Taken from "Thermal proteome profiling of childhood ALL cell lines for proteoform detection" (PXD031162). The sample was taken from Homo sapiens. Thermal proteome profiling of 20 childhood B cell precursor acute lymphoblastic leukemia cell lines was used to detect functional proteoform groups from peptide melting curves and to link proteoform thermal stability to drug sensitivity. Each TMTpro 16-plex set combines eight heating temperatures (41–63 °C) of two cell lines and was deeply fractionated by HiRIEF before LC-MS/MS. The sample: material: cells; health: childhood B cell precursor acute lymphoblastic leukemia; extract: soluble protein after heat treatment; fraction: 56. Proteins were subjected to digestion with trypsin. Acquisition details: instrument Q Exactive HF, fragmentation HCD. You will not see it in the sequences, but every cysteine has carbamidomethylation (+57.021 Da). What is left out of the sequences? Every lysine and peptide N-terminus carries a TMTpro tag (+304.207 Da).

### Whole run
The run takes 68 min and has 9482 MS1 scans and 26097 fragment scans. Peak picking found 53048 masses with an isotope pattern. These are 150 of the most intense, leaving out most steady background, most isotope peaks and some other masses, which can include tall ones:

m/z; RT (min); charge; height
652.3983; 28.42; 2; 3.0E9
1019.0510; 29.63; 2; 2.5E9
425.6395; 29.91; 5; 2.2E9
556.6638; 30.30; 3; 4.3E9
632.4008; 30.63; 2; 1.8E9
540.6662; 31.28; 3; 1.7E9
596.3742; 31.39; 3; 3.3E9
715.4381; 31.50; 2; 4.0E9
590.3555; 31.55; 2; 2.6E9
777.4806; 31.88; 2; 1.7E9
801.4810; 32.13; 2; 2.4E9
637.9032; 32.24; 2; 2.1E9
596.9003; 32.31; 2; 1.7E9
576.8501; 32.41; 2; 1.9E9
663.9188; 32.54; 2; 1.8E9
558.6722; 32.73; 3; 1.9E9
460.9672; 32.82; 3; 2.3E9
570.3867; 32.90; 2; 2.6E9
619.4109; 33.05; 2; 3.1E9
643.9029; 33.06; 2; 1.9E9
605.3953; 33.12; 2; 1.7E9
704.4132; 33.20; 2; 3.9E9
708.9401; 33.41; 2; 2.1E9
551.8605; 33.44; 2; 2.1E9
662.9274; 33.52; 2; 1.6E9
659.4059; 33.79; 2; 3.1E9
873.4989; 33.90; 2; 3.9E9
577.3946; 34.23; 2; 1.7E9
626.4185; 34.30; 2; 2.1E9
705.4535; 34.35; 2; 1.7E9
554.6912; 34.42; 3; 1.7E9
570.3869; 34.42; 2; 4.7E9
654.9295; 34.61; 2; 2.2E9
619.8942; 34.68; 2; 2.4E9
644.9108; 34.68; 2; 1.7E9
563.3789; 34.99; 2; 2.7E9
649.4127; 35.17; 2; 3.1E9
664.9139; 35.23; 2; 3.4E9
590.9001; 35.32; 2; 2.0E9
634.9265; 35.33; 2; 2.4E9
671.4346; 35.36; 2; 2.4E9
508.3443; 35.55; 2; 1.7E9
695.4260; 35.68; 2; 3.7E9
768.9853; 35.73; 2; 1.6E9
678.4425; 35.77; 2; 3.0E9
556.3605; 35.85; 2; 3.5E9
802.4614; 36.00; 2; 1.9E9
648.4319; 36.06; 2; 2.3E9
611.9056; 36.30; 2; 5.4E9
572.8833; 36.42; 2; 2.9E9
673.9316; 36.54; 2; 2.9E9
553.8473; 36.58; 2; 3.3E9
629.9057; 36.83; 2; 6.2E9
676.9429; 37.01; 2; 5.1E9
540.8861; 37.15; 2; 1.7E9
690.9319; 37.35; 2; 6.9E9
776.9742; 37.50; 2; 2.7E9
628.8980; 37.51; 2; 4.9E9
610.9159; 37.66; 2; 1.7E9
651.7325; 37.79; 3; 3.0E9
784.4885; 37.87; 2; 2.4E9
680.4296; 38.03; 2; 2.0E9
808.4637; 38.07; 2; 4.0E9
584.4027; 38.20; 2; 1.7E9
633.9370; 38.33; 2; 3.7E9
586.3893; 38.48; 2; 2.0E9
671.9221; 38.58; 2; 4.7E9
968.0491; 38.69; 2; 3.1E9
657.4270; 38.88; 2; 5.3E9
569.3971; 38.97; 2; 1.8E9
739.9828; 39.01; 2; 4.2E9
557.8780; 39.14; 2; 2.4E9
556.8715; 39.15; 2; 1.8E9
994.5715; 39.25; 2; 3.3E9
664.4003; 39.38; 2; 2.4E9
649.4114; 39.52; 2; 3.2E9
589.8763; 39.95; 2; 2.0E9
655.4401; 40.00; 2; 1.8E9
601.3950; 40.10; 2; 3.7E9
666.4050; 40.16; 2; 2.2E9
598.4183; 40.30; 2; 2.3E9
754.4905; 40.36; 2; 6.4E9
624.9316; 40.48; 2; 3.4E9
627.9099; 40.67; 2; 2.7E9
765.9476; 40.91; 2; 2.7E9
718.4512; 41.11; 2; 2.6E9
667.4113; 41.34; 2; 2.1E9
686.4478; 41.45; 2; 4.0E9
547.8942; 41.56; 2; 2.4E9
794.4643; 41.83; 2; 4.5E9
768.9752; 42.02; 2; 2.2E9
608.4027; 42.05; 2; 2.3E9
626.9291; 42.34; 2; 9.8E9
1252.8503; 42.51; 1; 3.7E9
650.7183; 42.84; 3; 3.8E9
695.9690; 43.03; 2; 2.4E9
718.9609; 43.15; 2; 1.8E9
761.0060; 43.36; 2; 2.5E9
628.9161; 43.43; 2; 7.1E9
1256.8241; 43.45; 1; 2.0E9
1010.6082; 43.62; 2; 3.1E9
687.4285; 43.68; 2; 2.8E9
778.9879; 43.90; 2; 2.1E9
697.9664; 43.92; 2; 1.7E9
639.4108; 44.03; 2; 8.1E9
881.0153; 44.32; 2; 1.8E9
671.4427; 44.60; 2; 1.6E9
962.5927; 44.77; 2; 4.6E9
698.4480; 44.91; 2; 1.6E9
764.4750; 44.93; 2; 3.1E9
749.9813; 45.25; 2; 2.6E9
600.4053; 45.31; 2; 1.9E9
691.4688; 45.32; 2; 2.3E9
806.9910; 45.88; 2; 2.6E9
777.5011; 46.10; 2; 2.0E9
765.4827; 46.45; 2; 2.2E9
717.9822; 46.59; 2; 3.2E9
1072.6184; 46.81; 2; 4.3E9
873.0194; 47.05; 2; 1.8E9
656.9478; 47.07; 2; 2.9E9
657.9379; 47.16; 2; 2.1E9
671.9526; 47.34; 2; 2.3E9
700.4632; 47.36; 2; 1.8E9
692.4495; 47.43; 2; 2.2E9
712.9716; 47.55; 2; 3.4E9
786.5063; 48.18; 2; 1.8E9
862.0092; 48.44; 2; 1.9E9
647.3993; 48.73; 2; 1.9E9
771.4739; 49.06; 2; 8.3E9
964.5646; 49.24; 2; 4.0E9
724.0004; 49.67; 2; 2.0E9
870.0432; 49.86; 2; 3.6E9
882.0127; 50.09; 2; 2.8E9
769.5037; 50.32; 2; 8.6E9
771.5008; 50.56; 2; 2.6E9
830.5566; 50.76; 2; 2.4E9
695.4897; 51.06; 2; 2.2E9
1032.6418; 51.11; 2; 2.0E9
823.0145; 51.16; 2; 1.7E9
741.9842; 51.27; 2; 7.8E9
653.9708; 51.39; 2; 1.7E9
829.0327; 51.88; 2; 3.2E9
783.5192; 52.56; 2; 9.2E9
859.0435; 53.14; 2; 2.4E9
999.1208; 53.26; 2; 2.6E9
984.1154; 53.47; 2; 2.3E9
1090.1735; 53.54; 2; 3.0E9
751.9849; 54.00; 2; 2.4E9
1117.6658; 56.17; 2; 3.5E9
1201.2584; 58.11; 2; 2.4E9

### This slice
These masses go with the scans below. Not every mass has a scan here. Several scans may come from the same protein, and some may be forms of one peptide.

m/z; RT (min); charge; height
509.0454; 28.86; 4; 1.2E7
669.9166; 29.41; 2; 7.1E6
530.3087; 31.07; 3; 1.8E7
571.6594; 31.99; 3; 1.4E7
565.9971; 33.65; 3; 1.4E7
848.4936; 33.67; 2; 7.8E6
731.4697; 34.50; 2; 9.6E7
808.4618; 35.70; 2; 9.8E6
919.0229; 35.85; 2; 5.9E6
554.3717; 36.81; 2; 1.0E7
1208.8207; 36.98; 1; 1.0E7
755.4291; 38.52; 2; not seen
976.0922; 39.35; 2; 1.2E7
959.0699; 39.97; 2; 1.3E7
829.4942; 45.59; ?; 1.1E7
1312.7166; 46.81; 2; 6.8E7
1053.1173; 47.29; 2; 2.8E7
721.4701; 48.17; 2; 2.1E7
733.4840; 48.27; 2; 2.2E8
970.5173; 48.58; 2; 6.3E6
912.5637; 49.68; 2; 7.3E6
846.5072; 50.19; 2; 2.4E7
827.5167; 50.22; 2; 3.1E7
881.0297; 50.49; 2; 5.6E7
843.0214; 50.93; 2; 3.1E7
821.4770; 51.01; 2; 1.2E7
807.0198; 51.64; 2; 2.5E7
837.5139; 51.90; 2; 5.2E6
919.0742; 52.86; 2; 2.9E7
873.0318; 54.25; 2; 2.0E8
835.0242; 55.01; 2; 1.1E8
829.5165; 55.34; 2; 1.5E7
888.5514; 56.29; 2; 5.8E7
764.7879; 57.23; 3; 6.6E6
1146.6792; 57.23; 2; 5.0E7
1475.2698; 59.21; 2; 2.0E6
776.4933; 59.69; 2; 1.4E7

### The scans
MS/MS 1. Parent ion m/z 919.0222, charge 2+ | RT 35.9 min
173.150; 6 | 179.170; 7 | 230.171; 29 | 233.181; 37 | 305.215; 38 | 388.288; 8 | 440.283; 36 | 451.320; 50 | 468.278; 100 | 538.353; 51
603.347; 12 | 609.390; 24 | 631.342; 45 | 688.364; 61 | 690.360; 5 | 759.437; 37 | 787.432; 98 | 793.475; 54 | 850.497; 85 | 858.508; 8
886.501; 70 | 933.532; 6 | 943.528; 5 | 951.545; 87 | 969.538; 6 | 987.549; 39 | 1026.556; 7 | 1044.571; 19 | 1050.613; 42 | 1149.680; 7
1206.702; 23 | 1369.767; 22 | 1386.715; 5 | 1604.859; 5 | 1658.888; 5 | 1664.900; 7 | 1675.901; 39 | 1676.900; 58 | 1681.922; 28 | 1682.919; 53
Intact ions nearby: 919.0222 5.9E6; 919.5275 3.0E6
Matched peaks: whole tag 305.215 | a1 440.283 | y1 451.320 | b1 468.278 | y2 538.353 | a2 603.347 | y3 609.390 | b2 631.342 | b3 688.364 | a4 759.437 | b4 787.432 | y5 793.475 | y6 850.497 | a5 858.508 | b5 886.501 | y7-H2O 933.532 | y7 951.545 | b6-H2O 969.538 | b6 987.549 | b7-H2O 1026.556 | b7 1044.571 | y8 1050.613 | y9 1149.680 | y10 1206.702 | y11 1369.767 | b11 1386.715
First choice: YYGVVTGPSASK
Confidence: very strong

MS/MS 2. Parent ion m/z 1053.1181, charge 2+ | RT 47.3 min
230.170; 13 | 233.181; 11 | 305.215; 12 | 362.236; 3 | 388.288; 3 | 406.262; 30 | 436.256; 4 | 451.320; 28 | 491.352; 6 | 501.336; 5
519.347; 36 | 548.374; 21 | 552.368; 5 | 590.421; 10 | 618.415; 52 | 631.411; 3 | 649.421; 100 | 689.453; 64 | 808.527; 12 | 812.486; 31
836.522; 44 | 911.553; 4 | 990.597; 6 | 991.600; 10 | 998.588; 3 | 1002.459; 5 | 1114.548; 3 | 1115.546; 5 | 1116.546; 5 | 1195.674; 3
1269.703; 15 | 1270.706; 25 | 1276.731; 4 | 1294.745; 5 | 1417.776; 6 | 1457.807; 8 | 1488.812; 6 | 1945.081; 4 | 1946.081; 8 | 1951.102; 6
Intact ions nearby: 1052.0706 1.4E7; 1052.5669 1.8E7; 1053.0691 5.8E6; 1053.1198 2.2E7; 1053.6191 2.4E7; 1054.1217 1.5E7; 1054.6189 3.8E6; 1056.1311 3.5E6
Matched peaks: whole tag 305.215 | b1 406.262 | y1 451.320 | a2 491.352 | b2-H2O 501.336 | b2 519.347 | y2 552.368 | a3 590.421 | b3 618.415 | y3-H2O 631.411 | y3 649.421 | b4 689.453 | a5 808.527 | y4 812.486 | b5 836.522 | y5 911.553 | y6 998.588 | y9 1269.703
First choice: TLVAFPSSSVYPTK
Confidence: strong

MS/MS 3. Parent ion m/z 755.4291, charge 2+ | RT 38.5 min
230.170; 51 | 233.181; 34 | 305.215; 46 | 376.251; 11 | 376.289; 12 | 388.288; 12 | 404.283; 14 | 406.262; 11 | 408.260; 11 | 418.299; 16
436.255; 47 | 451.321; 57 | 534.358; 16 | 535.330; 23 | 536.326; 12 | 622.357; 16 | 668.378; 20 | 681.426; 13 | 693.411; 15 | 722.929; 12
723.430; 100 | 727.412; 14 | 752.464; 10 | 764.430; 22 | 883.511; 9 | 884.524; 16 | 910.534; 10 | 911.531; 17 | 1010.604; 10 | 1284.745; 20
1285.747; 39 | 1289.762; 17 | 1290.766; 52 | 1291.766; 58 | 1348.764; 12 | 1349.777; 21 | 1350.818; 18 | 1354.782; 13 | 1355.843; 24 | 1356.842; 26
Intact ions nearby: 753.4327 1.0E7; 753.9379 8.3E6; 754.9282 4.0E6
Matched peaks: whole tag 305.215 | a1 408.260 | b1 436.255 | y1 451.321 | y2-CH4SO 534.358 | b2 535.330 | b3 622.357 | y3-CH4SO 681.426 | p-CH4SO++ 722.929 | p-CH4SO++ isotope 723.430 | y3-H2O 727.412 | y4-CH4SO 752.464 | b5 764.430 | y6-CH4SO 910.534 | y6-CH4SO isotope 911.531
First choice: MVSAAFM[+15.9949]K via the M+1 peak
Confidence: very strong

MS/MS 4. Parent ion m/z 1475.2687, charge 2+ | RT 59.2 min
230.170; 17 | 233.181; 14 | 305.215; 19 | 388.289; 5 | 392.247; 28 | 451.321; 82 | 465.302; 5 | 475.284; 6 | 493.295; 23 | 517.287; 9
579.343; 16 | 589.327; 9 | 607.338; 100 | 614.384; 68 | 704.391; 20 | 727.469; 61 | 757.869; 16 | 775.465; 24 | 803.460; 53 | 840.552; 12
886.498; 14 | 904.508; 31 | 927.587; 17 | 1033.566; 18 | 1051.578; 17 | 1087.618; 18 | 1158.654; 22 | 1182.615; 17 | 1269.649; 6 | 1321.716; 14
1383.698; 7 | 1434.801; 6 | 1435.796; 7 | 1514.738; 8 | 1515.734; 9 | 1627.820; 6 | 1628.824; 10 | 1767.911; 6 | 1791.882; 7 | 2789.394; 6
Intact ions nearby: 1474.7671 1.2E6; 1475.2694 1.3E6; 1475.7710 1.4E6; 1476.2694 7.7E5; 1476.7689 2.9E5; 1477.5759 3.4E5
Matched peaks: whole tag 305.215 | b1 392.247 | y1 451.321 | a2 465.302 | b2-H2O 475.284 | b2 493.295 | a3 579.343 | b3-H2O 589.327 | b3 607.338 | y2 614.384 | b4 704.391 | y3 727.469 | a5 775.465 | b5 803.460 | y4 840.552 | b6-H2O 886.498 | b6 904.508 | y5 927.587 | b7-H2O 1033.566 | b7 1051.578 | y6 1087.618 | y7 1158.654 | b8 1182.615 | b9 1269.649 | y8 1321.716 | b10 1383.698 | y9 1434.801 | y9 isotope 1435.796 | b11 1514.738 | b11 isotope 1515.734 | b12 1627.820 | b12 isotope 1628.824
First choice: STNPVTFMSNMLYACSILYK via the M+1 peak
Confidence: strong

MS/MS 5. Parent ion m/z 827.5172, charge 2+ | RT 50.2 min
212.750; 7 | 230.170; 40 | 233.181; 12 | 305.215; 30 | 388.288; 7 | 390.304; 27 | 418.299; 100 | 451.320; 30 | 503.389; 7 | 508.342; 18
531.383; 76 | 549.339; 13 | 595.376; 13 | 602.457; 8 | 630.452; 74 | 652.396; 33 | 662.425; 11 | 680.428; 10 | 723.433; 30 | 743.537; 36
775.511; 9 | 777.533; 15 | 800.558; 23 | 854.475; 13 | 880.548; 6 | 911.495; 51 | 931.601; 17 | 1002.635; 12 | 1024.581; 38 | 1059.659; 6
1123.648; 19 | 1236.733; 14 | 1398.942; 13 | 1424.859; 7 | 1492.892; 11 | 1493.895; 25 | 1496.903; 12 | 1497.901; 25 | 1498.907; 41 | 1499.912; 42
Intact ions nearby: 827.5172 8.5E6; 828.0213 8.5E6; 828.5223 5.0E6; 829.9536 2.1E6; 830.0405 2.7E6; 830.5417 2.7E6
Matched peaks: whole tag 305.215 | a1 390.304 | b1 418.299 | y1 451.320 | a2 503.389 | y2 508.342 | b2 531.383 | y3 595.376 | a3 602.457 | b3 630.452 | y4 652.396 | y5 723.433 | b4 743.537 | b5 800.558 | y6 854.475 | y7 911.495 | b6 931.601 | b7 1002.635 | y8 1024.581 | b8 1059.659 | y9 1123.648 | y10 1236.733
First choice: LLVLGMAGSGK
Confidence: very strong

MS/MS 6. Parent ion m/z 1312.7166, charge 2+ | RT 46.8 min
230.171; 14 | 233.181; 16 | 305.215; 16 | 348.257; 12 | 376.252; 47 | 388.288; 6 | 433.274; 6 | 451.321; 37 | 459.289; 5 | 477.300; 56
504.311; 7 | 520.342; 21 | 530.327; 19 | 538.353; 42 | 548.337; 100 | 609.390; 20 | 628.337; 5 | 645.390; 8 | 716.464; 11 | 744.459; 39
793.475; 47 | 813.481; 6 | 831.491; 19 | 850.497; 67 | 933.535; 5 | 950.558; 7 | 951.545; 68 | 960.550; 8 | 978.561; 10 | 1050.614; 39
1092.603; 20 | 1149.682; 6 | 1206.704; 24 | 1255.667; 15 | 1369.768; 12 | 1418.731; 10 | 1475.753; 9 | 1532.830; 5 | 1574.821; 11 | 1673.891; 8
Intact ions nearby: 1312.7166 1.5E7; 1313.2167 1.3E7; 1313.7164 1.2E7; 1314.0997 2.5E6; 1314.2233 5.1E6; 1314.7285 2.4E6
Compared with scan 1, this peptide measures about 787.39 Da heavier. Recurring here: scan 1's y3, y5, y6, y7, y8, y9, y10 and y11. Shifted by that mass: that scan's b1 to 1255.667 (b9 here), b2 to 1418.731 (b10 here), b3 to 1475.753 (b11 here), b4 to 1574.821 (b12 here), b5 to 1673.891 (b13 here).
Matched peaks: whole tag 305.215 | a1 348.257 | b1 376.252 | y1 451.321 | b2-H2O 459.289 | b2 477.300 | a3 520.342 | b3-H2O 530.327 | y2 538.353 | b3 548.337 | y3 609.390 | b4 645.390 | a5 716.464 | b5 744.459 | y5 793.475 | b6-H2O 813.481 | b6 831.491 | y6 850.497 | y7-H2O 933.535 | a7 950.558 | y7 951.545 | b7-H2O 960.550 | b7 978.561 | y8 1050.614 | b8 1092.603 | y9 1149.682 | y10 1206.704 | b9 1255.667 | y11 1369.768 | b10 1418.731 | b11 1475.753 | y12 1532.830 | b12 1574.821 | b13 1673.891
First choice: ATAPVSFNYYGVVTGPSASK
Confidence: very strong

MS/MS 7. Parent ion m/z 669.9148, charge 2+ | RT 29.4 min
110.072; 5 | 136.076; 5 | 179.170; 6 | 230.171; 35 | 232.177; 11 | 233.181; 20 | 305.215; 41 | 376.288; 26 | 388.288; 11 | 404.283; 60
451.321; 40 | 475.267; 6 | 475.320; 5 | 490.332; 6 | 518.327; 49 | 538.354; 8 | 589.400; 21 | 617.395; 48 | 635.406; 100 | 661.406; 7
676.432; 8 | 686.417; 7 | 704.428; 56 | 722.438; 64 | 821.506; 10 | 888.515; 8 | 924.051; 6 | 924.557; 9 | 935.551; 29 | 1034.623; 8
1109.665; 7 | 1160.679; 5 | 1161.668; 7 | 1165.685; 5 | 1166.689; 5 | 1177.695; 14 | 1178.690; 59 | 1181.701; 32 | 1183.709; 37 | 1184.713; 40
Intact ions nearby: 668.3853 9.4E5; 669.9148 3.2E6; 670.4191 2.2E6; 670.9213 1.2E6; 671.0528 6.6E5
Matched peaks: whole tag 305.215 | a1 376.288 | b1 404.283 | y1 451.321 | a2 490.332 | b2 518.327 | y2 538.354 | a3 589.400 | b3 617.395 | y3 635.406 | p-NH3++ 661.406 | a4 676.432 | b4-H2O 686.417 | b4 704.428 | y4 722.438 | y5 821.506 | b6 888.515 | y6 935.551
First choice: VNVSPSK
Confidence: very strong

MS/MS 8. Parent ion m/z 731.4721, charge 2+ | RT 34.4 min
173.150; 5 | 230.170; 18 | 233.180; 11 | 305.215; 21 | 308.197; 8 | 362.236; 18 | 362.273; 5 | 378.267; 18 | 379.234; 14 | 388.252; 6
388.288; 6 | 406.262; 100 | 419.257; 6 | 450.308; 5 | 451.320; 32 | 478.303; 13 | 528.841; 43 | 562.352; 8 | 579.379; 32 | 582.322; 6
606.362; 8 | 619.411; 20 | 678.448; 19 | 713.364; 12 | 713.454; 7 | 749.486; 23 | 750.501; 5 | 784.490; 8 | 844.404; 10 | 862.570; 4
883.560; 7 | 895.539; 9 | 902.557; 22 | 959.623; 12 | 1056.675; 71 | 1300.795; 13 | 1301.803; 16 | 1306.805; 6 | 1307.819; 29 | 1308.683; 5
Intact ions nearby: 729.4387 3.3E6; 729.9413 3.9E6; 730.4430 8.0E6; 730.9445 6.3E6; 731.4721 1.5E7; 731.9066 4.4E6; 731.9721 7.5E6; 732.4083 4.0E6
Matched peaks: whole tag 305.215 | PPI internal 308.197 | a1 378.267 | PPIA internal 379.234 | b1 406.262 | y1 451.320 | PPIAV internal 478.303 | y7++ 528.841 | y2-NH3 562.352 | y2 579.379 | PPIAVQ internal 606.362 | y3 678.448 | b4 713.454 | y4 749.486 | b5 784.490 | y5 862.570 | b6 883.560 | y6 959.623 | y7 1056.675
First choice: TPPIAVQK
Confidence: very strong

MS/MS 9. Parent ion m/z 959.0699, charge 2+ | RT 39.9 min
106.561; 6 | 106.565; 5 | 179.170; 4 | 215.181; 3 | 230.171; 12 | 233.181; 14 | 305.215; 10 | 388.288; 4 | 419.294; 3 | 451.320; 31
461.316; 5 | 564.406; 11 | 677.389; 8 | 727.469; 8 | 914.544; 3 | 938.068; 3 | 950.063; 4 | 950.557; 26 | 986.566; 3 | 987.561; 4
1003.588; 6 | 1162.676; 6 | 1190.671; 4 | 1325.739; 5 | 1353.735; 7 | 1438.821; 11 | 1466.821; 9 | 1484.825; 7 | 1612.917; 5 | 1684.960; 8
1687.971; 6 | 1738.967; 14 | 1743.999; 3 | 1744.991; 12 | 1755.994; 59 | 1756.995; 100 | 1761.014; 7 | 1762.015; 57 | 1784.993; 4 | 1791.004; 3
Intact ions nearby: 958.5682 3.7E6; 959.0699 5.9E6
Matched peaks: whole tag 305.215 | y1 451.320 | b1 461.316 | y2 564.406 | b3 677.389 | y3 727.469 | p-NH3++ 950.063 | p-NH3++ isotope 950.557 | b6-NH3 986.566 | b6-NH3 isotope 987.561 | b6 1003.588
First choice: RSELVNWYLK via the M+1 peak
Confidence: very strong

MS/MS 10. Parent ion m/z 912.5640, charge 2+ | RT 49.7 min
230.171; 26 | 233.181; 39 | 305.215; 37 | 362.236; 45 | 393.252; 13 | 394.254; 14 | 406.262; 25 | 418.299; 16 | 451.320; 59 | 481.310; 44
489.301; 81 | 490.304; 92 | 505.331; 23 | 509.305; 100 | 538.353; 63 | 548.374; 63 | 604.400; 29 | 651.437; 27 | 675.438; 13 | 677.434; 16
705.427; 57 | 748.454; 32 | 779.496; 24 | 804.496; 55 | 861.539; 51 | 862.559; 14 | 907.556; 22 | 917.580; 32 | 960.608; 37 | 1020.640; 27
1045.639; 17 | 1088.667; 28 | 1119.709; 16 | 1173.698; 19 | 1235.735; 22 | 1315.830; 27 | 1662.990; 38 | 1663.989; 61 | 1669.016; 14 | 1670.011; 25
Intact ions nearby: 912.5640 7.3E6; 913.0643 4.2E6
Matched peaks: whole tag 305.215 | b1 362.236 | y1 451.320 | a2 481.310 | b2 509.305 | y2 538.353 | y3 651.437 | a4 677.434 | b4 705.427 | y4 779.496 | b5 804.496 | y5 907.556 | b6 917.580 | y6 1020.640 | b7 1045.639 | y7 1119.709 | b8 1173.698 | y9 1315.830
First choice: GFPVVLQQISK
Confidence: very strong

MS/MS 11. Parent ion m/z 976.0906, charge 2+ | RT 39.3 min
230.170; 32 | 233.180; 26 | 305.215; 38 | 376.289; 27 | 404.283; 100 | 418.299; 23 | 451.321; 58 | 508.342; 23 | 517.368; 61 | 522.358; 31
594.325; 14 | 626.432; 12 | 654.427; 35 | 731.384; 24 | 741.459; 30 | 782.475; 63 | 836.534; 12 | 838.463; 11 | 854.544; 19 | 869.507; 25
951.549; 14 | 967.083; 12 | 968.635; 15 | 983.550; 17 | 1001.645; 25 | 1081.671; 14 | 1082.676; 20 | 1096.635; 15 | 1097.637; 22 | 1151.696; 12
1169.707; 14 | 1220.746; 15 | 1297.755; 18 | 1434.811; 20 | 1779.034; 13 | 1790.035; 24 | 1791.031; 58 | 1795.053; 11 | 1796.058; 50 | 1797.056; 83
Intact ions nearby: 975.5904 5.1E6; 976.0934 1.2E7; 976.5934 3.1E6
Matched peaks: whole tag 305.215 | a1 376.289 | b1 404.283 | y1 451.321 | b2 517.368 | y2 522.358 | a3 626.432 | b3 654.427 | b4 741.459 | y4 782.475 | b5-H2O 836.534 | b5 854.544 | y5 869.507 | p-NH3++ 967.083 | y6 983.550 | b7 1081.671 | b7 isotope 1082.676 | y7 1096.635 | y7 isotope 1097.637
First choice: VIHSILNSPYAK via the M+1 peak
Confidence: very strong

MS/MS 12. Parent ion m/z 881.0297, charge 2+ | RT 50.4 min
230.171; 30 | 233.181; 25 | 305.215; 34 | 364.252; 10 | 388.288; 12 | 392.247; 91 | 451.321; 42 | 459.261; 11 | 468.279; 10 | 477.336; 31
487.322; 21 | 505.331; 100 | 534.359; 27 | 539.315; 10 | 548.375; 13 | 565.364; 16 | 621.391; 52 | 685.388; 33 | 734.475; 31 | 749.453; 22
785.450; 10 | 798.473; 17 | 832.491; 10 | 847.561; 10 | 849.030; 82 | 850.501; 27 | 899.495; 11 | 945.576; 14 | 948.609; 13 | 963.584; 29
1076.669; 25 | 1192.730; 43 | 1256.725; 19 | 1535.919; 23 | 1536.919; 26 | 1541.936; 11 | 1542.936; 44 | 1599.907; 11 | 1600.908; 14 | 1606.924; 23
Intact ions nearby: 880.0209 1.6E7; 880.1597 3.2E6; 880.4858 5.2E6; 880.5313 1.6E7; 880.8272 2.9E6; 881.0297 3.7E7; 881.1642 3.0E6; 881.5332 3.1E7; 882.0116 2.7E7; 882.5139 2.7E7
Matched peaks: whole tag 305.215 | a1 364.252 | b1 392.247 | y1 451.321 | LPFT internal 459.261 | a2 477.336 | b2-H2O 487.322 | b2 505.331 | y2-CH4SO 534.359 | y3-CH4SO 621.391 | y3 685.388 | y4-CH4SO 734.475 | b4 749.453 | y4 798.473 | b5-H2O 832.491 | y5-CH4SO 847.561 | p-CH4SO++ 849.030 | b5 850.501 | b6-H2O 945.576 | y6-CH4SO 948.609 | b6 963.584 | b7 1076.669 | y8-CH4SO 1192.730 | y8 1256.725
First choice: SLPFTIISM[+15.9949]K
Confidence: very strong

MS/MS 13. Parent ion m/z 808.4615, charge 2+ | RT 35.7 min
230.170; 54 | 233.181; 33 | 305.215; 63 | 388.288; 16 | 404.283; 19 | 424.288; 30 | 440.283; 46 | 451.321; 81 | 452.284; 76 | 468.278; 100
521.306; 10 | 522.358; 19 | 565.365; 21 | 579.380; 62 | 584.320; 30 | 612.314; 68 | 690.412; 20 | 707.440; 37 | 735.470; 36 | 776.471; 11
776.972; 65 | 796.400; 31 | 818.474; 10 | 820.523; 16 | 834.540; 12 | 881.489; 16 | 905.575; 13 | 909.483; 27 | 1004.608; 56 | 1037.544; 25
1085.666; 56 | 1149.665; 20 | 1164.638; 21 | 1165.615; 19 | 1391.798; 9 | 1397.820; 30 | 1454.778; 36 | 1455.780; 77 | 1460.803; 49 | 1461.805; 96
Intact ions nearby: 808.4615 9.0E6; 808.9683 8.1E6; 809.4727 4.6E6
Matched peaks: whole tag 305.215 | a1 424.288 | y1 451.321 | b1 452.284 | y2 522.358 | y3 579.380 | a2 584.320 | b2 612.314 | y4-NH3 690.412 | y4 707.440 | b4 796.400 | y5 820.523 | a5 881.489 | b5 909.483 | y7 1004.608 | b6 1037.544 | y8 1164.638
First choice: FCPSIQGAK
Confidence: very strong

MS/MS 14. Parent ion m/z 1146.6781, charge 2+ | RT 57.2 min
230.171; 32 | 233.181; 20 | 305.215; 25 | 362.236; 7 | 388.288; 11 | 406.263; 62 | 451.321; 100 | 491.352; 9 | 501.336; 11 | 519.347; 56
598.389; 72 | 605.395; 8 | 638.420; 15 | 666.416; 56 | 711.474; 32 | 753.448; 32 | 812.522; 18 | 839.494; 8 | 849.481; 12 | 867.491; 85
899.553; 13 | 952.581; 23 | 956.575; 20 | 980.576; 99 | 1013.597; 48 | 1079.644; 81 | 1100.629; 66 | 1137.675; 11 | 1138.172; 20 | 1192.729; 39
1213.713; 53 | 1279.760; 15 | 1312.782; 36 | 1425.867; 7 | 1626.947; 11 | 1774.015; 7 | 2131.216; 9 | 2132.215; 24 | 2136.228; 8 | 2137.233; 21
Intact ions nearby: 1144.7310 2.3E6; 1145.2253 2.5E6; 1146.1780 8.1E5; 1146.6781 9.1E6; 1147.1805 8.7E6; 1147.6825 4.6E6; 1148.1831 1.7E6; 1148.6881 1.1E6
Matched peaks: whole tag 305.215 | b1 406.263 | y1 451.321 | a2 491.352 | b2-H2O 501.336 | b2 519.347 | y2 598.389 | a3 638.420 | b3 666.416 | y3 711.474 | b4 753.448 | y4 812.522 | a5 839.494 | b5-H2O 849.481 | b5 867.491 | y5 899.553 | a6 952.581 | y6 956.575 | b6 980.576 | y7 1013.597 | b7 1079.644 | y8 1100.629 | p-H2O++ 1137.675 | p-NH3++ 1138.172 | b8 1192.729 | y9 1213.713 | b9 1279.760 | y10 1312.782 | y11 1425.867 | y13 1626.947 | y14 1774.015
First choice: TLFSNIVLSGGSTLFK
Confidence: very strong

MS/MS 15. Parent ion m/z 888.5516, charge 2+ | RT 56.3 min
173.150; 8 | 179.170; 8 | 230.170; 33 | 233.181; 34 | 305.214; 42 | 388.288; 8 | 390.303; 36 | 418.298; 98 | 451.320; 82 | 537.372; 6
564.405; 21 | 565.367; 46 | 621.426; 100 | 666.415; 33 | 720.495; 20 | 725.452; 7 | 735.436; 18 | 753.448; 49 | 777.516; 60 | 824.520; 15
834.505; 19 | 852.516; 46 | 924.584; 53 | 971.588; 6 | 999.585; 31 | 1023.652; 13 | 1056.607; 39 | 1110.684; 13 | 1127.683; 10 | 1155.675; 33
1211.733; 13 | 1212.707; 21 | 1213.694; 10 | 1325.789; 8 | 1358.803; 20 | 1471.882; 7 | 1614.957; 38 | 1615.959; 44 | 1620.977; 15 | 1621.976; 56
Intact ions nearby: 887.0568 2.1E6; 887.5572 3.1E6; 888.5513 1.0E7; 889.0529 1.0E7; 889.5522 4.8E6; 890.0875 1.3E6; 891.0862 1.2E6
Matched peaks: whole tag 305.214 | a1 390.303 | b1 418.298 | y1 451.320 | a2 537.372 | y2 564.405 | b2 565.367 | y3 621.426 | b3 666.415 | y4 720.495 | a4 725.452 | b4-H2O 735.436 | b4 753.448 | y5 777.516 | a5 824.520 | b5-H2O 834.505 | b5 852.516 | y6 924.584 | a6 971.588 | b6 999.585 | y7 1023.652 | b7 1056.607 | y8 1110.684 | a8 1127.683 | b8 1155.675 | y9 1211.733 | b9 1212.707 | b10 1325.789 | y10 1358.803
First choice: LFTSVFGVGLK
Confidence: very strong

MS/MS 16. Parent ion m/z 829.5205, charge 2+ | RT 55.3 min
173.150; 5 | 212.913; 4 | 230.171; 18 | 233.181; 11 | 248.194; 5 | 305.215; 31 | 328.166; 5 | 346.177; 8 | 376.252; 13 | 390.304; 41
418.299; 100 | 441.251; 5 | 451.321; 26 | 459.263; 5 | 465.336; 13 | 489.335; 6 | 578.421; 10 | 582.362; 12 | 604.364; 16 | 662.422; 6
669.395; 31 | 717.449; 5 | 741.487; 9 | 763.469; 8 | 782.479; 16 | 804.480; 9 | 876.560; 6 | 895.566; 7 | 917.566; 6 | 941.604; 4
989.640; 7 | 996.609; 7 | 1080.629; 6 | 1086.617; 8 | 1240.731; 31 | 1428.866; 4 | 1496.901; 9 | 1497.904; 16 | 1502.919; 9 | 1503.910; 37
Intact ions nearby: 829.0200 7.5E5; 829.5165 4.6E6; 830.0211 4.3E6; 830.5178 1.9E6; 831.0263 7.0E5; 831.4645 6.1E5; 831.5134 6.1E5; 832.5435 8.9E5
Matched peaks: whole tag 305.215 | PFT-H2O internal 328.166 | PFT internal 346.177 | a1 390.304 | b1 418.299 | y1 451.321 | PFTI internal 459.263 | y2 582.362 | b3 662.422 | y3 669.395 | b4 763.469 | y4 782.479 | b5 876.560 | y5 895.566 | b6 989.640 | y6 996.609 | y8 1240.731
First choice: LPFTIISMK
Confidence: strong

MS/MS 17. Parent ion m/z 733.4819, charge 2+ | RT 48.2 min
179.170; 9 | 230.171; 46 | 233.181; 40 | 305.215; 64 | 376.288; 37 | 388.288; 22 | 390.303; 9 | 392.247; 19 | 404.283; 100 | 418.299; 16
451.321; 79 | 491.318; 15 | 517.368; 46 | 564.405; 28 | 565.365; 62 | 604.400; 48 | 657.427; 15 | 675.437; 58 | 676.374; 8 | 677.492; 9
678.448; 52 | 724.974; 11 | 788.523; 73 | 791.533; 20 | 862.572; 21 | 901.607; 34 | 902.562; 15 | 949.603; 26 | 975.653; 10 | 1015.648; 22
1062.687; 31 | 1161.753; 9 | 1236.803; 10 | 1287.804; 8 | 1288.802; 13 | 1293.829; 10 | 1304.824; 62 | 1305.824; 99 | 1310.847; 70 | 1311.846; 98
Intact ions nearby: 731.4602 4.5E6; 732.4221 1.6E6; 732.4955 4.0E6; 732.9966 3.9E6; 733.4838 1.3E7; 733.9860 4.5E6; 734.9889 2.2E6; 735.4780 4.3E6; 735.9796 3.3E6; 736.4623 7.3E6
Matched peaks: whole tag 305.215 | a1 376.288 | b1 404.283 | y1 451.321 | b2 517.368 | y2 565.365 | b3 604.400 | b4-H2O 657.427 | b4 675.437 | y3 678.448 | p-NH3++ 724.974 | b5 788.523 | y4 791.533 | y5 862.572 | b6 901.607 | y6 949.603 | b7 1015.648 | y7 1062.687
First choice: VLSAIINK
Confidence: very strong

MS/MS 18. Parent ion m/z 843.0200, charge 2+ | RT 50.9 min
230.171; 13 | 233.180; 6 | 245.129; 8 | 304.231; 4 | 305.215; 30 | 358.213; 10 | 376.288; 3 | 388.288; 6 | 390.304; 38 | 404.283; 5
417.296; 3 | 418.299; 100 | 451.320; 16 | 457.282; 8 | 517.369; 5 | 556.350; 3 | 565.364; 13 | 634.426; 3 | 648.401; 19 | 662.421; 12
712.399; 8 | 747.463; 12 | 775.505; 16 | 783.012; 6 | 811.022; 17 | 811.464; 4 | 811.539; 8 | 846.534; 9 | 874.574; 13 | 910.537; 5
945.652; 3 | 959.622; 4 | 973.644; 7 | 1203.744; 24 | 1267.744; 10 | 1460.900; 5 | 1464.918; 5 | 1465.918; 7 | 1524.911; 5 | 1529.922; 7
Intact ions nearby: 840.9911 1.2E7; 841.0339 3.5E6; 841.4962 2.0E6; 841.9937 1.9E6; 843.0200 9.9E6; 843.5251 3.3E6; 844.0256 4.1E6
Matched peaks: PF internal 245.129 | whole tag 305.215 | PFI internal 358.213 | a1 390.304 | b1 418.299 | y1 451.320 | PFIV internal 457.282 | PFIVV internal 556.350 | y2 565.364 | a3 634.426 | y3-CH4SO 648.401 | b3 662.421 | y3 712.399 | b4 775.505 | p-CH4SO++ 811.022 | y4 811.464 | y5-CH4SO 846.534 | b5 874.574 | y5 910.537 | a6 945.652 | y6-CH4SO 959.622 | b6 973.644 | y8-CH4SO 1203.744 | y8 1267.744
First choice: LPFIVVM[+15.9949]NK
Confidence: very strong

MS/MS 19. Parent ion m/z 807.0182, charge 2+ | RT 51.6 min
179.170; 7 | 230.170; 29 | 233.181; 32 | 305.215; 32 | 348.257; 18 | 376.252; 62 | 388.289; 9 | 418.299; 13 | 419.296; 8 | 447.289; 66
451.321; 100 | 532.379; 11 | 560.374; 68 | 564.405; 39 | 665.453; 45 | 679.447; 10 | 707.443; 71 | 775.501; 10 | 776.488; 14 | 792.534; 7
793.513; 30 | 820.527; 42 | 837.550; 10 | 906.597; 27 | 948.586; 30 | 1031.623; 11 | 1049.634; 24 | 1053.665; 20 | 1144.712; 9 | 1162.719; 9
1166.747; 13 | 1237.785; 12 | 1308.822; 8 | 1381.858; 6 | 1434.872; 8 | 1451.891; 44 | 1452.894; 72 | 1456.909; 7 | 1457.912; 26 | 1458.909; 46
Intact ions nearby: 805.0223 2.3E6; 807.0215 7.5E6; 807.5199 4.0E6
Matched peaks: whole tag 305.215 | a1 348.257 | b1 376.252 | a2 419.296 | b2 447.289 | y1 451.321 | a3 532.379 | b3 560.374 | y2 564.405 | y3 665.453 | a4 679.447 | b4 707.443 | y4-H2O 775.501 | y4-NH3 776.488 | a5 792.534 | y4 793.513 | b5 820.527 | y5 906.597 | b6 948.586 | b7-H2O 1031.623 | b7 1049.634 | y6 1053.665 | b8-H2O 1144.712 | b8 1162.719 | y7 1166.747 | y8 1237.785
First choice: AALFLQTLK
Confidence: very strong

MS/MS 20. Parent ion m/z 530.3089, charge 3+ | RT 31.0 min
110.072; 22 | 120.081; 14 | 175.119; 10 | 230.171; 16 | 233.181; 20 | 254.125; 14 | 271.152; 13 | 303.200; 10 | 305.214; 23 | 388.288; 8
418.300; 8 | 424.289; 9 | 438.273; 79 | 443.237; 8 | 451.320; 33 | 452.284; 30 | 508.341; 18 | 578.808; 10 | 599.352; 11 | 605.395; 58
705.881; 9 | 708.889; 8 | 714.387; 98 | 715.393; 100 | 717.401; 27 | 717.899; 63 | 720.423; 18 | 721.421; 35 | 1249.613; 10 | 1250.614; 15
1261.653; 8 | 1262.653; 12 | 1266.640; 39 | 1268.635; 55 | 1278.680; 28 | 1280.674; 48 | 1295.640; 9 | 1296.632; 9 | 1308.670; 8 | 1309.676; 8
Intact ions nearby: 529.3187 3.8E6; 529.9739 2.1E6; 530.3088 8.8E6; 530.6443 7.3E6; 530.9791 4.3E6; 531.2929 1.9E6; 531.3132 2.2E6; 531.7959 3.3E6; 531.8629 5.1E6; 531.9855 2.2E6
Matched peaks: Imm-F 120.081 | y3++ 303.200 | whole tag 305.214 | a1 424.289 | y5++ 438.273 | y1 451.320 | b1 452.284 | y2 508.341 | b2 599.352 | y3 605.395
First choice: FFDNRPGK
Confidence: very strong

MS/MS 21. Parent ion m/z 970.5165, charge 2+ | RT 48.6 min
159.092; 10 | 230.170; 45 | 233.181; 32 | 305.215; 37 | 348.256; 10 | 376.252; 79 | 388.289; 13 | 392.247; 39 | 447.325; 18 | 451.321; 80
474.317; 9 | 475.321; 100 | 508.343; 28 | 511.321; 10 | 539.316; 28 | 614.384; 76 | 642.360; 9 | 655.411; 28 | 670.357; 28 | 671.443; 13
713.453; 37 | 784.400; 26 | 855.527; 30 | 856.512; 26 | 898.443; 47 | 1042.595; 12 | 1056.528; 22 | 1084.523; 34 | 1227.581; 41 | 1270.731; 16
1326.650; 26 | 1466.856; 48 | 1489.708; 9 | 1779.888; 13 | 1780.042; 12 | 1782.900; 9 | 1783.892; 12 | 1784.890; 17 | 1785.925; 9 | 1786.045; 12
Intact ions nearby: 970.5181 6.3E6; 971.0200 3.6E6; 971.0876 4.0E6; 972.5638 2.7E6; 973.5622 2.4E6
Matched peaks: Imm-W 159.092 | whole tag 305.215 | b1 392.247 | y1 451.321 | a2 511.321 | b2 539.316 | y2 614.384 | a3 642.360 | b3 670.357 | y3 713.453 | b4 784.400 | y4 856.512 | b5 898.443 | y5 1042.595 | a6 1056.528 | b6 1084.523 | b7 1227.581 | b8 1326.650 | b9 1489.708
First choice: SFMNNWE[+14.0157]VYK
Confidence: strong

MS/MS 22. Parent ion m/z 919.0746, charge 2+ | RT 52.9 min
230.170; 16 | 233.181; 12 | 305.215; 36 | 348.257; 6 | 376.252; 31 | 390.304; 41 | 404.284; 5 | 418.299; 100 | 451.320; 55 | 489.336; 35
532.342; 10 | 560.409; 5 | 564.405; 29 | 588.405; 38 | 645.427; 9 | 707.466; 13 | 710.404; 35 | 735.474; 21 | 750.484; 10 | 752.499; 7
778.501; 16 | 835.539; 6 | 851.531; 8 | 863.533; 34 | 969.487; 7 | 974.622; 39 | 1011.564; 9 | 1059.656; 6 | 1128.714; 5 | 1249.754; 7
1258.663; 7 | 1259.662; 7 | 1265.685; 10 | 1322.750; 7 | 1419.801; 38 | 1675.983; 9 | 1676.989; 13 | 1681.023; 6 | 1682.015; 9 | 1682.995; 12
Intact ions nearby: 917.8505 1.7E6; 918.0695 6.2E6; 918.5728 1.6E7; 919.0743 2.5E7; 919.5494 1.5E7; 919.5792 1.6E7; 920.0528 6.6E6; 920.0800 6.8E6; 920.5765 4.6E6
Matched peaks: whole tag 305.215 | a1 348.257 | b1 376.252 | y1 451.320 | b2 489.336 | a3 560.409 | y2 564.405 | b3 588.405 | y3 707.466 | b4 735.474 | y4 778.501 | a5 835.539 | b5 863.533 | y6 974.622 | b7 1059.656 | y8 1249.754
First choice: ALVFQPVAE[+14.0157]LK
Confidence: strong

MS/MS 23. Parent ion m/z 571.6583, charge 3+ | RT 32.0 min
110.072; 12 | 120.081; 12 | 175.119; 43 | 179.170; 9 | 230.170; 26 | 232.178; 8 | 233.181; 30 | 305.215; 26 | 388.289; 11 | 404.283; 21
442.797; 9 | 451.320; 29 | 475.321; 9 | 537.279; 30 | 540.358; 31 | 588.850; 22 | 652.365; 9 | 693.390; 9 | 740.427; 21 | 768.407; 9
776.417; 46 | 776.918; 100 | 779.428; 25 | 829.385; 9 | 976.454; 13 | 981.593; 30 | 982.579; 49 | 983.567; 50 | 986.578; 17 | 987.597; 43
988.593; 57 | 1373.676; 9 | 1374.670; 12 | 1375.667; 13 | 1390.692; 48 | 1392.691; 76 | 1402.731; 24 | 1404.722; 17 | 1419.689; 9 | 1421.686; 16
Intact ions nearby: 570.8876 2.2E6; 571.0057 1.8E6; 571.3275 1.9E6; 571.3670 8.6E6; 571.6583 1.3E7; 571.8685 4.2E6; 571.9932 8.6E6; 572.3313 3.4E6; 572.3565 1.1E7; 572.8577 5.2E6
Matched peaks: Imm-F 120.081 | y1 175.119 | whole tag 305.215 | b2++ 442.797 | y4 537.279 | b4++ 588.850 | y6 829.385 | y7 976.454
First choice: KFYEFSQR
Confidence: strong

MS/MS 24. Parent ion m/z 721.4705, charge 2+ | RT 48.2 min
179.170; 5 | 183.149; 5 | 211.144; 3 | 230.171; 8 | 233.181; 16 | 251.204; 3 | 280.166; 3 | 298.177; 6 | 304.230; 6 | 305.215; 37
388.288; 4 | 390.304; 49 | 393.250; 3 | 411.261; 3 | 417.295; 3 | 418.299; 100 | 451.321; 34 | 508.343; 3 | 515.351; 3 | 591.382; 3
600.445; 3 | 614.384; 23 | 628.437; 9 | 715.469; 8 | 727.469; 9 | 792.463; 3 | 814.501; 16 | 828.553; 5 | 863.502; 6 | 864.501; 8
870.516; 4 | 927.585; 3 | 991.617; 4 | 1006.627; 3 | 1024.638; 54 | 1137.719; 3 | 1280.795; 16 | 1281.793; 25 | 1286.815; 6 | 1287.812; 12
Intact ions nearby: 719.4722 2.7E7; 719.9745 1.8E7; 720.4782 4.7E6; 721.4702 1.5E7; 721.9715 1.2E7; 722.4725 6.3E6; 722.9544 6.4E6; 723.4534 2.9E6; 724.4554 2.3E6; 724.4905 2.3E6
Matched peaks: PL-CO internal 183.149 | PL internal 211.144 | PLS-H2O internal 280.166 | PLS internal 298.177 | whole tag 305.215 | a1 390.304 | PLSL internal 411.261 | b1 418.299 | y1 451.321 | b2 515.351 | a3 600.445 | y2 614.384 | b3 628.437 | b4 715.469 | y3 727.469 | y4 814.501 | b5 828.553 | y5 927.585 | b6 991.617 | y6-H2O 1006.627 | y6 1024.638
First choice: LPLSLYK
Confidence: very strong

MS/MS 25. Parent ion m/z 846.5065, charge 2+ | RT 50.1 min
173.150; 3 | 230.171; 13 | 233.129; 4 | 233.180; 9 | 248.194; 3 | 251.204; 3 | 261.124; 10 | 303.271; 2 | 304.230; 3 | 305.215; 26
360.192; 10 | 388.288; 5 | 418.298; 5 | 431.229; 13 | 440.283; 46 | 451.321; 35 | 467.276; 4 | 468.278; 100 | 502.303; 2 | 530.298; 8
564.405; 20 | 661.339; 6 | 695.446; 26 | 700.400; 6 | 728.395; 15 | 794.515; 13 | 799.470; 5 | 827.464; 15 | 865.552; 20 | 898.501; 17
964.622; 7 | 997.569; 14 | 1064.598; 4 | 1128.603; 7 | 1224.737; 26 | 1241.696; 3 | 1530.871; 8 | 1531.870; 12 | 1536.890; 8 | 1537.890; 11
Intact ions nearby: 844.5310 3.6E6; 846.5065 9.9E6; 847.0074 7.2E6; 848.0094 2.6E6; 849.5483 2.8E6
Matched peaks: PY-CO internal 233.129 | PY internal 261.124 | whole tag 305.215 | PYV internal 360.192 | PYVA internal 431.229 | a1 440.283 | y1 451.321 | b1 468.278 | PYVAV internal 530.298 | y2 564.405 | PYVAVM internal 661.339 | y3 695.446 | a3 700.400 | b3 728.395 | y4 794.515 | a4 799.470 | b4 827.464 | y5 865.552 | b5 898.501 | y6 964.622 | b6 997.569 | b7 1128.603 | y8 1224.737 | b8 1241.696
First choice: YPYVAVMLK
Confidence: very strong

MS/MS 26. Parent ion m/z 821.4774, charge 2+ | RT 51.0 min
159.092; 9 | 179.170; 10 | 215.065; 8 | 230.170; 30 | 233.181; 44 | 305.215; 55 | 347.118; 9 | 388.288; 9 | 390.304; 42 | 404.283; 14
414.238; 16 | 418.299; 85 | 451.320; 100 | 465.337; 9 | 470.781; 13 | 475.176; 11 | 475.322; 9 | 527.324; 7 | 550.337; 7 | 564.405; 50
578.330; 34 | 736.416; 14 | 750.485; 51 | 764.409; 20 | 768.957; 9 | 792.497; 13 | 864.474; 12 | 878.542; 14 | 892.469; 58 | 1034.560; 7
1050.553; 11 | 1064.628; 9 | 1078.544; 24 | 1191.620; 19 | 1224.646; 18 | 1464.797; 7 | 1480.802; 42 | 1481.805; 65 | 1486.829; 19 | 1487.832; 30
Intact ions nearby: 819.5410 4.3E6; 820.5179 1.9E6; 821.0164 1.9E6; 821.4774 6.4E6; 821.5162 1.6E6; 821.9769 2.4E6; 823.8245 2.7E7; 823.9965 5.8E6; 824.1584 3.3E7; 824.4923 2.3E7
Matched peaks: Imm-W 159.092 | whole tag 305.215 | CW internal 347.118 | a1 390.304 | b1 418.299 | y1 451.320 | CWQ internal 475.176 | a2 550.337 | y2 564.405 | b2 578.330 | a3 736.416 | y3 750.485 | b3 764.409 | a4 864.474 | y4 878.542 | b4 892.469 | a5 1050.553 | y5 1064.628 | b5 1078.544 | b6 1191.620 | y6 1224.646
First choice: ICWQWLK
Confidence: very strong

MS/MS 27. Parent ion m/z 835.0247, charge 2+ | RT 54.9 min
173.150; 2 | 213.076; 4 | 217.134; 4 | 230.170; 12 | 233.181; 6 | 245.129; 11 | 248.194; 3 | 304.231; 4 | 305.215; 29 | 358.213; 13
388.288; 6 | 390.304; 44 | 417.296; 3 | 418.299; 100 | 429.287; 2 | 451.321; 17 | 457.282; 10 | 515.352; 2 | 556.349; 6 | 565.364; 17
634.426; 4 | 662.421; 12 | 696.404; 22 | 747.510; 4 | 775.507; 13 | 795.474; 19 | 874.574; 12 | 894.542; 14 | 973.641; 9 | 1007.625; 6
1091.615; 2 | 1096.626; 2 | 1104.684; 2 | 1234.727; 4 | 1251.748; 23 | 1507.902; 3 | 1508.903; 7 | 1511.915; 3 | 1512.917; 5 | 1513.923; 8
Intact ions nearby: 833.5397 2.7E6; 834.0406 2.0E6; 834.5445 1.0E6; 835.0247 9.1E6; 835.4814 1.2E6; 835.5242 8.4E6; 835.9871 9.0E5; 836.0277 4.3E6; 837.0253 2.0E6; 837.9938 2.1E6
Against scan 18, the neutral mass is about 15.99 Da lighter. Shared peaks include that scan's b1, b3, b4, b5, b6, y1 and y2. Moved by the same mass: that scan's y3 to 696.404, y4 to 795.474, y5 to 894.542, y8 to 1251.748.
Matched peaks: PF-CO internal 217.134 | PF internal 245.129 | whole tag 305.215 | PFI internal 358.213 | a1 390.304 | b1 418.299 | y1 451.321 | PFIV internal 457.282 | b2 515.352 | PFIVV internal 556.349 | y2 565.364 | a3 634.426 | b3 662.421 | y3 696.404 | a4 747.510 | b4 775.507 | y4 795.474 | b5 874.574 | y5 894.542 | b6 973.641 | y6 1007.625 | b7 1104.684 | y8-NH3 1234.727 | y8 1251.748
First choice: LPFIVVMNK
Confidence: very strong

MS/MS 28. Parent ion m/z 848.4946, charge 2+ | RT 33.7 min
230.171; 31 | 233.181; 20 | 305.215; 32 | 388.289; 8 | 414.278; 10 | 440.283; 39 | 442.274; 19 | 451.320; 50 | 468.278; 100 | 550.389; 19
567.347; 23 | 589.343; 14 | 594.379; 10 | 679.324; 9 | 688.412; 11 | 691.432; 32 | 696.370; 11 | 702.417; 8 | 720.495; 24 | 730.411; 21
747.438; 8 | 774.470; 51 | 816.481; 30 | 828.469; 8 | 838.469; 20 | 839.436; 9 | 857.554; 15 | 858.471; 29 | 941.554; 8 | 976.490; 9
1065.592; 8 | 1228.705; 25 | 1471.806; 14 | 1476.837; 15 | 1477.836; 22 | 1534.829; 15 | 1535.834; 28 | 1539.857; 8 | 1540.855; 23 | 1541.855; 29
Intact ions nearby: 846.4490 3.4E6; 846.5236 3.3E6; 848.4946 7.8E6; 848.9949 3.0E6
Matched peaks: whole tag 305.215 | a1 440.283 | y1 451.320 | b1 468.278 | y2 550.389 | PME[+14.0157]HGI internal 679.324 | b3 696.370 | y4 720.495 | b4 839.436 | y5 857.554 | b5 976.490 | y8 1228.705
First choice: YPME[+14.0157]HGIVK
Confidence: strong

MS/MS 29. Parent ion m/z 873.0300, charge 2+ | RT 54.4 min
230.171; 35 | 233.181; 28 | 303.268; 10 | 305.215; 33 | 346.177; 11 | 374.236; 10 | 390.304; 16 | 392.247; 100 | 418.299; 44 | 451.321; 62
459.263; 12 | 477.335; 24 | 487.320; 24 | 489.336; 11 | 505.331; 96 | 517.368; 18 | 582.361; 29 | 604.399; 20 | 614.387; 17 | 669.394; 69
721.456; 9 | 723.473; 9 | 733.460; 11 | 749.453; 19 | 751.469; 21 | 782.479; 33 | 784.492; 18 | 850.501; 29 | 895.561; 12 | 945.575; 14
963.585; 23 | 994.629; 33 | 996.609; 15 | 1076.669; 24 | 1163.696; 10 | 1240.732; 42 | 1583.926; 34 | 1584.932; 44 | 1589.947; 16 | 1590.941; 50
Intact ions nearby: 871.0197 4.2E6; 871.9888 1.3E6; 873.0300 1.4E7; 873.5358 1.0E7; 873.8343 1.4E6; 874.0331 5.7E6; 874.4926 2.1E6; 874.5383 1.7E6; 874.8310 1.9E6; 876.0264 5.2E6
Compared with scan 12, the neutral mass is about 16.00 Da lighter. The peaks in common include scan 12's b1, b2, b4, b5, b6, b7 and y1. Shifted by that mass: that scan's y3 to 669.394, y4 to 782.479, y8 to 1240.732.
Matched peaks: whole tag 305.215 | PFT internal 346.177 | b1 392.247 | y1 451.321 | LPFT internal 459.263 | a2 477.335 | b2-H2O 487.320 | b2 505.331 | y2 582.361 | y3 669.394 | a4 721.456 | b4 749.453 | y4 782.479 | b5 850.501 | y5 895.561 | b6-H2O 945.575 | b6 963.585 | y6 996.609 | b7 1076.669 | b8 1163.696 | y8 1240.732
First choice: SLPFTIISMK
Confidence: very strong
Likely interfering peptide: LVSFPIGIYK (2+, m/z 873.05): b2 517.368 | b3 604.399 | y2 614.387 | b4 751.469 | y4 784.492 | y6 994.629

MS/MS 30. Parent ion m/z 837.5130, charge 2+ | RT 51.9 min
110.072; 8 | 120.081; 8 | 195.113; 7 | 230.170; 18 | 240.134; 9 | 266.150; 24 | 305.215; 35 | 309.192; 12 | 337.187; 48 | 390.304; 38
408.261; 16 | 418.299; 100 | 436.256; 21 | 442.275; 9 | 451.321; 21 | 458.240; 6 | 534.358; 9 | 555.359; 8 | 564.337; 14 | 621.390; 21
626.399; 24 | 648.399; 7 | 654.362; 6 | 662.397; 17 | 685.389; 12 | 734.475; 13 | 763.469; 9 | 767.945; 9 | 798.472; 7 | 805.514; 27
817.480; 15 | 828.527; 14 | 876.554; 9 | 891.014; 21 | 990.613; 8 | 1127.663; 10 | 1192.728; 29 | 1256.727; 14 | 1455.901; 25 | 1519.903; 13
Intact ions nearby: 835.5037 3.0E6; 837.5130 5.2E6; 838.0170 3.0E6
Compared with scan 16, the neutral mass is about 15.99 Da heavier. Recurring here: that scan's b1, b4, b5 and y1. Moved by the same mass: that scan's y3 to 685.389, y4 to 798.472, y8 to 1256.727.
Matched peaks: Imm-F 120.081 | whole tag 305.215 | a1 390.304 | b1 418.299 | y1 451.321 | y2-CH4SO 534.358 | y3-CH4SO 621.390 | y3 685.389 | y4-CH4SO 734.475 | b4 763.469 | y4 798.472 | p-CH4SO++ 805.514 | b5 876.554 | y8-CH4SO 1192.728 | y8 1256.727
First choice: LPFTIISM[+15.9949]K
Confidence: very strong

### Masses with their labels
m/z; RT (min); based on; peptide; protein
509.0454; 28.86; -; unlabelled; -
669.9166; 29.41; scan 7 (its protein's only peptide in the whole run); VNVSPSK; HLA-DPB1 (rests on one peptide)
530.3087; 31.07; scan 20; FFDNRPGK; OAS2
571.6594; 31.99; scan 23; KFYEFSQR; CYRIB
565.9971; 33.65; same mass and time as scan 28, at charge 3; YPME[+14.0157]HGIVK; ACTR1A
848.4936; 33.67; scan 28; YPME[+14.0157]HGIVK; ACTR1A
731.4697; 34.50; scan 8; TPPIAVQK; DNTT
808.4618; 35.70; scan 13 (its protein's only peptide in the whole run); FCPSIQGAK; FBXO30 (rests on one peptide)
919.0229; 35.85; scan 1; YYGVVTGPSASK; BROX
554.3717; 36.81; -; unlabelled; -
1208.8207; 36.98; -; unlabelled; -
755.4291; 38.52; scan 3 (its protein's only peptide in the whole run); MVSAAFM[+15.9949]K via the M+1 peak; MCM3 (rests on one peptide)
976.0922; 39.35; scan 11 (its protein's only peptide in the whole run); VIHSILNSPYAK via the M+1 peak; TUBG2 (or a close relative) (rests on one peptide)
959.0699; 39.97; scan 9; RSELVNWYLK via the M+1 peak; MCM6
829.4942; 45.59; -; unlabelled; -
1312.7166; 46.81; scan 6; ATAPVSFNYYGVVTGPSASK; BROX
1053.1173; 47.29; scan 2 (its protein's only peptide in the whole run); TLVAFPSSSVYPTK; MCM3 (rests on one peptide)
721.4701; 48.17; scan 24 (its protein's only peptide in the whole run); LPLSLYK; NOC4L (rests on one peptide)
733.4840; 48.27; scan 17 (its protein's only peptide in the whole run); VLSAIINK; GCFC2 (rests on one peptide)
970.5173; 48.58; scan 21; SFMNNWE[+14.0157]VYK; PFKM
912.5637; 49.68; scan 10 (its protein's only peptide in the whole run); GFPVVLQQISK; ZFYVE26 (rests on one peptide)
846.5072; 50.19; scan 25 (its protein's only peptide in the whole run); YPYVAVMLK; COMMD6 (rests on one peptide)
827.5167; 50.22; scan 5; LLVLGMAGSGK; GPN1
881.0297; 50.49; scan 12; SLPFTIISM[+15.9949]K; DNTT
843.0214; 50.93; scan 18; LPFIVVM[+15.9949]NK; GPN1
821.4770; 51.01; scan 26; ICWQWLK; OAS2
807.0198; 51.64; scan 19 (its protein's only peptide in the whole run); AALFLQTLK; SFSWAP (rests on one peptide)
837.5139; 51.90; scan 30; LPFTIISM[+15.9949]K; DNTT
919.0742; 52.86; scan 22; ALVFQPVAE[+14.0157]LK; PFKM
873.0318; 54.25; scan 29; SLPFTIISMK; DNTT
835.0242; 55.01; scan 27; LPFIVVMNK; GPN1
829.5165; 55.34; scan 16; LPFTIISMK; DNTT
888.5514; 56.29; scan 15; LFTSVFGVGLK; DNTT
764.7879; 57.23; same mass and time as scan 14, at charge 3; TLFSNIVLSGGSTLFK; ACTR1A
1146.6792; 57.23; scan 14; TLFSNIVLSGGSTLFK; ACTR1A
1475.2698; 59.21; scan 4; STNPVTFMSNMLYACSILYK via the M+1 peak; GPN1
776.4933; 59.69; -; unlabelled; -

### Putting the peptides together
- Scans 1 and 6: 2 peptides of BRO1 domain-containing protein BROX (BROX, Q5VW32). These scans cover residues 12-31 of its 411 residues.
- Scans 2 and 3: 2 peptides of DNA replication licensing factor MCM3 (MCM3, P25205). These scans cover residues 164-177 and 562-569 of its 808 residues.
- Scans 4, 5, 18 and 27: 3 peptides of GPN-loop GTPase 1 (GPN1, Q9HCN4). These scans cover residues 22-32, 160-179 and 182-190 of its 374 residues.
- Scans 8, 12, 15, 16, 29 and 30: 4 peptides of DNA nucleotidylexotransferase (DNTT, P04053). These scans cover residues 142-149, 200-209 and 251-261 of its 509 residues.
- Scans 14 and 28: 2 peptides of Alpha-centractin (ACTR1A, P61163). These scans cover residues 73-81 and 293-308 of its 376 residues.
- Scans 20 and 26: 2 peptides of 2'-5'-oligoadenylate synthase 2 (OAS2, P29728). These scans cover residues 188-195 and 306-312 of its 719 residues.
- Scans 21 and 22: 2 peptides of ATP-dependent 6-phosphofructokinase, muscle type (PFKM, P08237). These scans cover residues 377-386 and 717-727 of its 780 residues.